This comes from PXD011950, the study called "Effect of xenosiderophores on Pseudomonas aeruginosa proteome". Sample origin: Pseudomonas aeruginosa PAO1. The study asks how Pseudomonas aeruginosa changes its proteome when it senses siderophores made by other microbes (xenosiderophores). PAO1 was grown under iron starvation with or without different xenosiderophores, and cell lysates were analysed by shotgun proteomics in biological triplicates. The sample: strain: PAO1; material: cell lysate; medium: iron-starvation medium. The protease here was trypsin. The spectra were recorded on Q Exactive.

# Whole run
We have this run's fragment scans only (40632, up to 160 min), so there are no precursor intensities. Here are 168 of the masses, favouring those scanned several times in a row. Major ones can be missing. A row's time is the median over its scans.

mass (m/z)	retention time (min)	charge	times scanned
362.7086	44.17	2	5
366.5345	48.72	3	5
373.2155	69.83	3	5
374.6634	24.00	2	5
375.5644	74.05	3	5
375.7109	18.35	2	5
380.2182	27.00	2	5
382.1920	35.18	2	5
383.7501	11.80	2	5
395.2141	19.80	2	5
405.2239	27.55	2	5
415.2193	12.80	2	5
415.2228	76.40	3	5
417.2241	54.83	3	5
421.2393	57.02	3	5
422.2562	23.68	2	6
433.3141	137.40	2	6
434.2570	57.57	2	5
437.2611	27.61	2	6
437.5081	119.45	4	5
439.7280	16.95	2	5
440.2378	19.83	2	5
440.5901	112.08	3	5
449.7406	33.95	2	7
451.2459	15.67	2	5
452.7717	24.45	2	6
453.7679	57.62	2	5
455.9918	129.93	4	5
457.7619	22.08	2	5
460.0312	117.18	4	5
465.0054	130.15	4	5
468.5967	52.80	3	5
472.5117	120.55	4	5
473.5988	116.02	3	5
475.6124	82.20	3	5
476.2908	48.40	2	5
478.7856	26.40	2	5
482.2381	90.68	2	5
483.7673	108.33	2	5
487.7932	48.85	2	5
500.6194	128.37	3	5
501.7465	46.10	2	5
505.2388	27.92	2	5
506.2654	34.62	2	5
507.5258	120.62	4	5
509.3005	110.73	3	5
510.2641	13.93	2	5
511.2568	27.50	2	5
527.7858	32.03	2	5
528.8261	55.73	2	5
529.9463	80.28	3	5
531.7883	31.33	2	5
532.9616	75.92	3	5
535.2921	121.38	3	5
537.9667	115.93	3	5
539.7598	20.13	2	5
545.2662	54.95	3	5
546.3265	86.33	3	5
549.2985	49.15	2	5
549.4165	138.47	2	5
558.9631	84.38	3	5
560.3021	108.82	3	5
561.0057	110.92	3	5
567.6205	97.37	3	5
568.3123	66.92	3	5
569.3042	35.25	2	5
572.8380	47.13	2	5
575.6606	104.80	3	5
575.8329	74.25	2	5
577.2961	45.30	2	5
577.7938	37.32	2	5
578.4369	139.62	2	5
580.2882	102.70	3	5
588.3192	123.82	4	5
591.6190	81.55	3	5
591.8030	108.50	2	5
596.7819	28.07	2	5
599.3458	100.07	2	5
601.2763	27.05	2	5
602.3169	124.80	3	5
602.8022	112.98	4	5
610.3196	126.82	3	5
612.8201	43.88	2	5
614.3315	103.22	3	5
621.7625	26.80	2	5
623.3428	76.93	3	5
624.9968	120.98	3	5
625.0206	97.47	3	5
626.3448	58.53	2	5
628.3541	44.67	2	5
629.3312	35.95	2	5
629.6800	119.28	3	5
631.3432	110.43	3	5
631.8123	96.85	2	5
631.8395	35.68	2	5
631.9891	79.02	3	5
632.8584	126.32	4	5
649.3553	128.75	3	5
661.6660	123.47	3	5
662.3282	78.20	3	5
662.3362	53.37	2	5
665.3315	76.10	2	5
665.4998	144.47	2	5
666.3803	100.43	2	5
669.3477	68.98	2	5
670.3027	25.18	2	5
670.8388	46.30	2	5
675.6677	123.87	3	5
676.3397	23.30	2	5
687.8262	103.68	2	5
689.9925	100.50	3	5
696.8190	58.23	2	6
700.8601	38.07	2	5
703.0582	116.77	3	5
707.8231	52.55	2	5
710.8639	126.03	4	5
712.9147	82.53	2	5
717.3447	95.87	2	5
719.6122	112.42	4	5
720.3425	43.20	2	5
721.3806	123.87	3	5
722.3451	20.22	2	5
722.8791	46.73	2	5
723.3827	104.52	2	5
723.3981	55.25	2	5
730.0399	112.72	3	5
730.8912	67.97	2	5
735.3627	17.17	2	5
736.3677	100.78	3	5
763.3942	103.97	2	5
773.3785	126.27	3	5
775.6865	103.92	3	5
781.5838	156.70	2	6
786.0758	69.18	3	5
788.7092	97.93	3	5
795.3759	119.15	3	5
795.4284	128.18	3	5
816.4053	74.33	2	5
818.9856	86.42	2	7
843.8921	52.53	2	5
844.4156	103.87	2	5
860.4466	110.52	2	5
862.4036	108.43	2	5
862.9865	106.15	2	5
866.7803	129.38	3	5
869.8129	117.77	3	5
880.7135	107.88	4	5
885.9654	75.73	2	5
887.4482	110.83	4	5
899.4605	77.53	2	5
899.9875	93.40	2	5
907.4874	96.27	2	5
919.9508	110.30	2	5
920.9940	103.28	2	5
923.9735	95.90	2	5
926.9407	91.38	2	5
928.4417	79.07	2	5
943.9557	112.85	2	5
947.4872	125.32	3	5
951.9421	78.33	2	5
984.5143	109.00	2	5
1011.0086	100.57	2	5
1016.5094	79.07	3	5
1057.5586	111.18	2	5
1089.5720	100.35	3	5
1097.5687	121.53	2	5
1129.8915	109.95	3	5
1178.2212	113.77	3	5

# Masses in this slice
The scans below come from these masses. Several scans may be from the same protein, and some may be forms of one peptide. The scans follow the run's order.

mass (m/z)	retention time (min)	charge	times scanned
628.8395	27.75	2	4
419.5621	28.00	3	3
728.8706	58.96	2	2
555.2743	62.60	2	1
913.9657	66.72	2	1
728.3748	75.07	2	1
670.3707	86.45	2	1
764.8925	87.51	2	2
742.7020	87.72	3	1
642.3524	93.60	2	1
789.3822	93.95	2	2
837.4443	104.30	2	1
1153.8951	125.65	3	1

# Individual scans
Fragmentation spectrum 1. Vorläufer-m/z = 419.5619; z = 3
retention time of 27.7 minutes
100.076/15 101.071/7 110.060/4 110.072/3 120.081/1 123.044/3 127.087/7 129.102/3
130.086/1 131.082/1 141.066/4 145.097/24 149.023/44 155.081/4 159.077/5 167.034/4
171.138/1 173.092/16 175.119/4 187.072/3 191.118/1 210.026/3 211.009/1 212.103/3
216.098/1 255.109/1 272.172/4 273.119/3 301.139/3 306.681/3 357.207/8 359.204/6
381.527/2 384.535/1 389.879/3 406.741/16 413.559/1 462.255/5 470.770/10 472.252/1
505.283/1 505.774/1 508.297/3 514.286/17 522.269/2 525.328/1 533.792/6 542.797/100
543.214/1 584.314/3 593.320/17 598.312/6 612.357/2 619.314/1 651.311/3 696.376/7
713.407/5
Best match: ATGSQVTSPRPR
Estimated probability: 99%
Source protein: Lipopolysaccharide export system protein LptH (lptH, Q9HVV7)
Labelled peaks:
101.071	Imm-Q
131.082	int TG-CO
141.066	int TG-H2O
145.097	a2
155.081	b2-H2O
159.077	int TG
173.092	b2
175.119	y1
212.103	b3-H2O
216.098	int SQ
255.109	int GSQ-H2O
272.172	y2
273.119	int GSQ
306.681	y5²⁺
357.207	y6²⁺
406.741	y7²⁺
413.559	precursor-H2O³⁺
462.255	y8-NH3²⁺
470.770	y8²⁺
505.283	y9-H2O²⁺
505.774	y9-NH3²⁺
508.297	y4-NH3
514.286	y9²⁺
525.328	y4
533.792	y10-H2O²⁺
542.797	y10²⁺
584.314	y11-H2O²⁺
593.320	y11²⁺
612.357	y5
696.376	y6-NH3
713.407	y6

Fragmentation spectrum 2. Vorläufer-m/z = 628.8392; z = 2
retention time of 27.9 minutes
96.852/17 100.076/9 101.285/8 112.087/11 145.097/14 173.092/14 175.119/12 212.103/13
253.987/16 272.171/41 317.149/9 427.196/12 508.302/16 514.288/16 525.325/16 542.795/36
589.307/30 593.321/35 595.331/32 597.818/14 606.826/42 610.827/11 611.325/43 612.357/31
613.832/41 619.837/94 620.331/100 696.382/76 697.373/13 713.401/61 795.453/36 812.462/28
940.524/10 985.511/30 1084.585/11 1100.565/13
The same neutral mass as scan 1, in a different charge state and at about the same time. Recurring here: scan 1's y1, y2, y4, y5, y6, y9²⁺, y10²⁺ and y11²⁺.
Best match: ATGSQVTSPRPR
Estimated probability: 99%
Source protein: Lipopolysaccharide export system protein LptH (lptH, Q9HVV7)
Labelled peaks:
112.087	Imm-R-NH3
145.097	a2
173.092	b2
175.119	y1
212.103	b3-H2O
272.171	y2
317.149	b4
427.196	b5-H2O
508.302	y4-NH3
514.288	y9²⁺
525.325	y4
542.795	y10²⁺
593.321	y11²⁺
595.331	y5-NH3
612.357	y5
619.837	precursor-H2O²⁺
620.331	precursor-NH3²⁺
696.382	y6-NH3
713.401	y6
795.453	y7-NH3
812.462	y7
940.524	y8
985.511	b10
1084.585	y10

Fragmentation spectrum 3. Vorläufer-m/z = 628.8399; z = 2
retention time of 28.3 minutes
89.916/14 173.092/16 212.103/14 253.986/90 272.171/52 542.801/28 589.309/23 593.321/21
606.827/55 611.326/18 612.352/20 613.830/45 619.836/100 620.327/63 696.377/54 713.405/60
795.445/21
The same neutral mass as scan 1, at another charge. The peaks in common include scan 1's b2, y2, y5, y6, y10²⁺ and y11²⁺.
Best match: ATGSQVTSPRPR
Estimated probability: 90%
Source protein: Lipopolysaccharide export system protein LptH (lptH, Q9HVV7)
Labelled peaks:
173.092	b2
212.103	b3-H2O
272.171	y2
542.801	y10²⁺
593.321	y11²⁺
612.352	y5
619.836	precursor-H2O²⁺
620.327	precursor-NH3²⁺
696.377	y6-NH3
713.405	y6
795.445	y7-NH3

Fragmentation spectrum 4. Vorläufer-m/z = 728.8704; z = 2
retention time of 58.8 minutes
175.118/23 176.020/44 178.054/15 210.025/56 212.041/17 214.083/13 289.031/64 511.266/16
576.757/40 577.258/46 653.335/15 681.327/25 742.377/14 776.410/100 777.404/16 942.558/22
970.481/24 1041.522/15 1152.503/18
Best match: GSSLAAGHPFAATGGR
Estimated probability: 90%
Source protein: Probable acyl-CoA thiolase (PA4785, Q9HV23)
Labelled peaks:
175.118	y1
214.083	b3-H2O
653.335	a8
681.327	b8
776.410	y8
970.481	y10
1041.522	y11

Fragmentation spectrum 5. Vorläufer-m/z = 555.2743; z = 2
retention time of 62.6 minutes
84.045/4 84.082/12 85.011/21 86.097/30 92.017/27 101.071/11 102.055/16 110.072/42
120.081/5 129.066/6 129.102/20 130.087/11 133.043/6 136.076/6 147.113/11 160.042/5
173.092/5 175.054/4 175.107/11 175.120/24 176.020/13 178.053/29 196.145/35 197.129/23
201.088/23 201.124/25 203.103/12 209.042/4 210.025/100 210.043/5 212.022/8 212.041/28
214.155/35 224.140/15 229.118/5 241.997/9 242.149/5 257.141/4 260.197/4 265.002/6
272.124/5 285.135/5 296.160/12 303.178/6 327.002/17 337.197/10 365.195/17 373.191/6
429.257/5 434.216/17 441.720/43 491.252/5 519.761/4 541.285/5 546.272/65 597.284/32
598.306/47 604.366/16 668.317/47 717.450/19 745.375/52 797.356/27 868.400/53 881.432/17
Best match: QLAEAYMQR
Estimated probability: 99%
Source protein: Lipoprotein (PA5502, Q9HT71)
Labelled peaks:
84.045	Imm-E-H2O
86.097	Imm-L/I
101.071	a1
102.055	Imm-E
136.076	Imm-Y
175.120	y1
214.155	a2
224.140	b2-H2O
242.149	b2
272.124	int AEA
296.160	b3-NH3
303.178	y2
434.216	y3
491.252	y8²⁺
546.272	precursor-H2O²⁺
597.284	y4
668.317	y5
797.356	y6
868.400	y7

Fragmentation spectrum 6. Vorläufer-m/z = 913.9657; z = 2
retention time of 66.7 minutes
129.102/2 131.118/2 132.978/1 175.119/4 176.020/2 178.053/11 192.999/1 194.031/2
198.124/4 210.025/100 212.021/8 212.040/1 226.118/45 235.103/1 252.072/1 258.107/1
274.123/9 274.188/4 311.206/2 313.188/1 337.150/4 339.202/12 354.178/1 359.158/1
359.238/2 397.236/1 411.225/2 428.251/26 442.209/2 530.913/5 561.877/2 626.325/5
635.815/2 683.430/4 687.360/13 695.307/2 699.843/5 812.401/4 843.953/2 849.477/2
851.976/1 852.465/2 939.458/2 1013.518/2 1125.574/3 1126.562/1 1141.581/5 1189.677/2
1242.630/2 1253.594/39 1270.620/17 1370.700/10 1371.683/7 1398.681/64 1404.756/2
Best match: LC[Carbamidomethyl]SVARPQTQEQPQIA at M+1
Estimated probability: 45%
Alternative assignments: LC[Carbamidomethyl]SVARPQTQEQPQLA at M+1, 45%
Source protein: OxyR (oxyR, Q9HTL4)
Labelled peaks for the leading candidate:
198.124	int PQ-CO
226.118	int PQ
258.107	int QE
274.123	b2
313.188	y3-H2O
339.202	int PQI
354.178	int QPQ
359.158	int TQE
411.225	y4-NH3
428.251	y4
442.209	b4-H2O
635.815	b11²⁺
687.360	b6
699.843	b12²⁺
812.401	b14²⁺
1013.518	b9
1141.581	b10
1242.630	a11
1253.594	b11-NH3
1270.620	b11
1398.681	b12

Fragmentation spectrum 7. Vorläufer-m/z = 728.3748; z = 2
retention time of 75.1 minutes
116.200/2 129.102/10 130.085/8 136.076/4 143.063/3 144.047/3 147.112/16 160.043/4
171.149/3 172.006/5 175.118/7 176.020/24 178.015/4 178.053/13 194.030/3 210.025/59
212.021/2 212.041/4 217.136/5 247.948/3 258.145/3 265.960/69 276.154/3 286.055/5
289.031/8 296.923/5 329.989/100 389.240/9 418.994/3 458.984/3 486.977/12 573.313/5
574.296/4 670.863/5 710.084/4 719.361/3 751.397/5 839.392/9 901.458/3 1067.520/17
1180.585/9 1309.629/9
Best match: DQNLRPDIDLEK
Estimated probability: 90%
Source protein: Probable acyl-CoA thiolase (PA4785, Q9HV23)
Labelled peaks:
129.102	y1-H2O
130.085	y1-NH3
147.112	y1
258.145	y2-H2O
276.154	y2
389.240	y3
670.863	y11²⁺
719.361	precursor-H2O²⁺
839.392	b7
1067.520	b9
1180.585	b10
1309.629	b11

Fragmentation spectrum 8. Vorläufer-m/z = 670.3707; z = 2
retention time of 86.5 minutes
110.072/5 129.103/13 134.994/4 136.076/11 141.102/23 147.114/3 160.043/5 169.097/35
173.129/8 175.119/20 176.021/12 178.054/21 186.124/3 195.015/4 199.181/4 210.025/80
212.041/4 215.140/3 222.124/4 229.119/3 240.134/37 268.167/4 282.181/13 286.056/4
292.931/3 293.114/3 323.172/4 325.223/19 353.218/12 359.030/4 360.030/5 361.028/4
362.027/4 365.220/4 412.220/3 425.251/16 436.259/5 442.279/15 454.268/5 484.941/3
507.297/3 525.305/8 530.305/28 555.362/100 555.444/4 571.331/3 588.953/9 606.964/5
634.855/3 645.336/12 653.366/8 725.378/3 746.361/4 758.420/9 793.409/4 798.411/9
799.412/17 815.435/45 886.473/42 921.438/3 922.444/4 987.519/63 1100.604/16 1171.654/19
Best match: APALTAGLDGAINR
Estimated probability: 99%
Source protein: Lipoprotein (PA5502, Q9HT71)
Labelled peaks:
141.102	a2
169.097	b2
175.119	y1
215.140	int LT
222.124	b3-H2O
229.119	int LD
240.134	b3
282.181	int PAL
325.223	a4
353.218	b4
436.259	b5-H2O
454.268	b5
507.297	b6-H2O
525.305	b6
530.305	y5
634.855	y13²⁺
645.336	y6
758.420	y7
798.411	y8-NH3
815.435	y8
886.473	y9
987.519	y10
1100.604	y11
1171.654	y12

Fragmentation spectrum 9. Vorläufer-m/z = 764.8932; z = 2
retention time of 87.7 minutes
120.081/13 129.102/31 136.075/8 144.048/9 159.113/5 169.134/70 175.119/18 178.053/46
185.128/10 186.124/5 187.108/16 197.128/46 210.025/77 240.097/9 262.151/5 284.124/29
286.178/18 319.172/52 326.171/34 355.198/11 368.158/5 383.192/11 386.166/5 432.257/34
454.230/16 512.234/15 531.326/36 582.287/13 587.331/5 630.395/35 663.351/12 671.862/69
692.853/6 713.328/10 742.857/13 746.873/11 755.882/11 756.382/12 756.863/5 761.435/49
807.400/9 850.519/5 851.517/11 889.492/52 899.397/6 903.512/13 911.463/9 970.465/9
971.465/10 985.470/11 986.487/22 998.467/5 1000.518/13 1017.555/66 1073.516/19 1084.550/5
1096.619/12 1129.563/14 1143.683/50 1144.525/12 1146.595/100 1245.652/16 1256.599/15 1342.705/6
Best match: GPDLESATQGELIAK
Estimated probability: 30%
Source protein: Conjugal transfer protein TrbE (F7O97_06470, A0A643J9X8), if the peptide is right
Labelled peaks:
129.102	y1-H2O
355.198	a4
383.192	b4
512.234	b5
755.882	precursor-H2O²⁺
756.382	precursor-NH3²⁺
1017.555	y10
1129.563	y11-NH3
1146.595	y11

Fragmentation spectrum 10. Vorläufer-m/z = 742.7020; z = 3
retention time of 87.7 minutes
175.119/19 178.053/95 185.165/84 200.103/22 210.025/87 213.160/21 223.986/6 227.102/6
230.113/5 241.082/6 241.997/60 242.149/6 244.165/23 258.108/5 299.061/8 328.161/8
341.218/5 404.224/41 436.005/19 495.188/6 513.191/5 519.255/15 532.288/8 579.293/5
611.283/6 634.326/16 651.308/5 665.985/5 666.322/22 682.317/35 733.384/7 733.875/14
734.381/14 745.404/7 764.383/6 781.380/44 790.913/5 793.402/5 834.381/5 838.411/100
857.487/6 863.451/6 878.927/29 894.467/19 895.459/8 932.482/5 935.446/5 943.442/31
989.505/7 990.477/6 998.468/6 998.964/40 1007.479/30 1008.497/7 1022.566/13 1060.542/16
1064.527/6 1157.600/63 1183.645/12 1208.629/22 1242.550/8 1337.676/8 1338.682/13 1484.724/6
Best match: VIQEGNTFEGEKIVYDTQR
Estimated probability: 90%
Source protein: Lipopolysaccharide export system protein LptH (lptH, Q9HVV7)
Labelled peaks:
175.119	y1
185.165	a2
213.160	b2
230.113	int TQ
242.149	int IQ
258.108	int QE
341.218	b3
404.224	y3
519.255	y4
682.317	y5
733.875	y12-H2O²⁺
734.381	y12-H2O²⁺ iso1
764.383	b14-NH3²⁺
781.380	y6
793.402	y13²⁺
878.927	y15²⁺
894.467	y7
943.442	y16²⁺
998.468	y17-H2O²⁺
998.964	y17-NH3²⁺
1007.479	y17²⁺
1022.566	y8
1208.629	y10
1337.676	y11
1484.724	y12

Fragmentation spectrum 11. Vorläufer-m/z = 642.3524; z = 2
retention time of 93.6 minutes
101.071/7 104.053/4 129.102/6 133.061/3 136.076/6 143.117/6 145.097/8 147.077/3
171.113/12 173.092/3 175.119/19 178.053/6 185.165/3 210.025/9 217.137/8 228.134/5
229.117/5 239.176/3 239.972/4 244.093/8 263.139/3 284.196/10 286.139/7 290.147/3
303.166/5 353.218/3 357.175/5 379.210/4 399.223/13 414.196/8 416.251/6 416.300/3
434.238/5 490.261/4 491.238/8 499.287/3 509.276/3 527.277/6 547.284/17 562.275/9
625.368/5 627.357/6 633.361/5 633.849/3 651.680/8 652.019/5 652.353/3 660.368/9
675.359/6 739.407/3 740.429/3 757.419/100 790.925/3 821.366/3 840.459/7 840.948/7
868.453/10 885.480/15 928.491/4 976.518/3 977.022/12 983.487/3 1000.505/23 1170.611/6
Best match: LGLDQPLGSIDR
Estimated probability: 99%
Source protein: Probable acyl-CoA thiolase (PA4785, Q9HV23)
Labelled peaks:
101.071	Imm-Q
143.117	a2
171.113	b2
175.119	y1
229.117	int LD
244.093	int DQ
284.196	b3
286.139	int GLD
290.147	y2
357.175	int LDQ
379.210	y7²⁺
399.223	b4
414.196	int GLDQ
434.238	y8-H2O²⁺
490.261	y4
499.287	a5
509.276	b5-H2O
527.277	b5
547.284	y5
660.368	y6
739.407	y7-H2O
757.419	y7
868.453	y8-NH3
885.480	y8
983.487	y9-NH3
1000.505	y9
1170.611	y11

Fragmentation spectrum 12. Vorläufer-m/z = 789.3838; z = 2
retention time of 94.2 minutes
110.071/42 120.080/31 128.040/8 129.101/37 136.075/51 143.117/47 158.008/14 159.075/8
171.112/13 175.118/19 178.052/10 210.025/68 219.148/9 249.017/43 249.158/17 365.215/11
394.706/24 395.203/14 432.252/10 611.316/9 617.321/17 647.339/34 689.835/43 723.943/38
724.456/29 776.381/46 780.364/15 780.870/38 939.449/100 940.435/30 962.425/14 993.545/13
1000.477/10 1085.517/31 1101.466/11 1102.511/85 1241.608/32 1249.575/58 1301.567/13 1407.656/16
Best match: GIGTFYYETNSVAR
Estimated probability: 99%
Source protein: Type 4 fimbrial biogenesis protein PilX (pilX, Q9HVM9)
Labelled peaks:
120.080	Imm-F
136.075	Imm-Y
143.117	a2
159.075	int GT
171.112	b2
175.118	y1
432.252	y4
647.339	y6
776.381	y7
780.364	precursor-H2O²⁺
780.870	precursor-NH3²⁺
939.449	y8
1102.511	y9
1249.575	y10
1407.656	y12
Probably co-isolated: SLHGVYDSQNIFAK (2+, m/z 789.90): y3 365.215, b4 395.203, y9 1085.517, y11 1241.608

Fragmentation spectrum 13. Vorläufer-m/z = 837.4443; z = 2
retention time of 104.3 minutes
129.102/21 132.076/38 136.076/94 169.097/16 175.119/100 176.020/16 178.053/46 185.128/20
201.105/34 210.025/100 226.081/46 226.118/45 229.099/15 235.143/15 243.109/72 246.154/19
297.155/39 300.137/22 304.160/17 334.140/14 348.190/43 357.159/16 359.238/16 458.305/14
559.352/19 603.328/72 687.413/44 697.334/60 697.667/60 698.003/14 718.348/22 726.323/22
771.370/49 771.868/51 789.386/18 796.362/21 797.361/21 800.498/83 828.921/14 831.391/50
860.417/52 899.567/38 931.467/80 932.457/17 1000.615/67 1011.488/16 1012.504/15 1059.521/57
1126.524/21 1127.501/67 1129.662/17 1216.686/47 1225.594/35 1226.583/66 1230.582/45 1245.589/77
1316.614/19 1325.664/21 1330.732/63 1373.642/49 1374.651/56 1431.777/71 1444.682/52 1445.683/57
Best match: NQTNSETVLQTVLAR
Estimated probability: 99%
Source protein: Type 4 fimbrial biogenesis protein PilX (pilX, Q9HVM9)
Labelled peaks:
175.119	y1
226.081	b2-NH3
243.109	b2
246.154	y2
359.238	y3
458.305	y4
559.352	y5
687.413	y6
800.498	y7
828.921	precursor-NH3²⁺
899.567	y8
1000.615	y9
1129.662	y10
1216.686	y11
1330.732	y12
1431.777	y13
Probably co-isolated: MPAGAGEQAAADWLER (2+, m/z 836.89): b2 229.099, b3 300.137, y2 304.160, b4 357.159, y4 603.328, y5 718.348, y6 789.386, y8 931.467, y9 1059.521, y11 1245.589, y12 1316.614, y13 1373.642, y14 1444.682

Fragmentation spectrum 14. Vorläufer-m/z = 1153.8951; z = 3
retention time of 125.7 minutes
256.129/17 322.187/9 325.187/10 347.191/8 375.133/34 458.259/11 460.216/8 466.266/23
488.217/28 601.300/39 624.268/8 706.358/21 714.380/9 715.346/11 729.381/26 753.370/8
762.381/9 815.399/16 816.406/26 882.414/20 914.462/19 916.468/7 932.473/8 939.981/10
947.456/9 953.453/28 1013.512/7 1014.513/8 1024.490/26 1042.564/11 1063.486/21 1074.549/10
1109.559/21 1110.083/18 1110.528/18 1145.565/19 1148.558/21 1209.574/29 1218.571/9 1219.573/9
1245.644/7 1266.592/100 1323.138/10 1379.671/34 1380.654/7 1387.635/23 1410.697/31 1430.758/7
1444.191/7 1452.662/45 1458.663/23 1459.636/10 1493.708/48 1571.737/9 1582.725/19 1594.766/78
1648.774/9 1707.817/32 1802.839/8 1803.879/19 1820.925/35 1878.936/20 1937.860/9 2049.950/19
Best match: SSVWNLESDSHPEIPAGELPYHVVAYDYGVK at M+1
Estimated probability: 50%
Alternative assignments: SSVWN[Deamidated]LESDSHPEIPAGELPYHVVAYDYGVK, 10%
Source protein: Carbamoyl phosphate synthase small chain (carA, P38098), if the peptide is right
Labelled peaks for the leading candidate:
256.129	b3-H2O
460.216	b4
466.266	y4
815.399	y7
816.406	y7 iso1
914.462	y8
1013.512	y9
1014.513	y9 iso1
1410.697	y12

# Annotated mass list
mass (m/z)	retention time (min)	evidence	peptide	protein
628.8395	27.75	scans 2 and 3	ATGSQVTSPRPR	lptH
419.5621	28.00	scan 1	ATGSQVTSPRPR	lptH
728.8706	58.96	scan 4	GSSLAAGHPFAATGGR	Probable acyl-CoA thiolase (Q9HV23)
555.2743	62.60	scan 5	QLAEAYMQR	Lipoprotein (Q9HT71)
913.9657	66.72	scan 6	LC[Carbamidomethyl]SVARPQTQEQPQIA at M+1 (I or L uncertain)	oxyR
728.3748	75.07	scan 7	DQNLRPDIDLEK	Probable acyl-CoA thiolase (Q9HV23)
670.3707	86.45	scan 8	APALTAGLDGAINR	Lipoprotein (Q9HT71)
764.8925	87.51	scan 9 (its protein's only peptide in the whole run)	GPDLESATQGELIAK (only a guess)	Conjugal transfer protein TrbE (A0A643J9X8), if the peptide is right (rests on one peptide)
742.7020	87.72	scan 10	VIQEGNTFEGEKIVYDTQR	lptH
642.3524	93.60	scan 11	LGLDQPLGSIDR	Probable acyl-CoA thiolase (Q9HV23)
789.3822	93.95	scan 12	GIGTFYYETNSVAR	pilX
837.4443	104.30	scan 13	NQTNSETVLQTVLAR	pilX
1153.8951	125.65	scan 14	SSVWNLESDSHPEIPAGELPYHVVAYDYGVK at M+1 (uncertain)	carA, if the peptide is right

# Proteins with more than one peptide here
- Scans 1, 2, 3 and 10: 2 peptides of Lipopolysaccharide export system protein LptH (lptH, Q9HVV7). These scans cover residues 126-144 and 152-163 of its 175 residues.
- Scans 4, 7 and 11: 3 peptides of Probable acyl-CoA thiolase (PA4785, Q9HV23). These scans cover residues 227-238, 357-368 and 375-390 of its 425 residues.
- Scans 5 and 8: 2 peptides of Lipoprotein (PA5502, Q9HT71). These scans cover residues 80-88 and 115-128 of its 262 residues.
- Scans 12 and 13: 2 peptides of Type 4 fimbrial biogenesis protein PilX (pilX, Q9HVM9). These scans cover residues 163-191 of its 195 residues.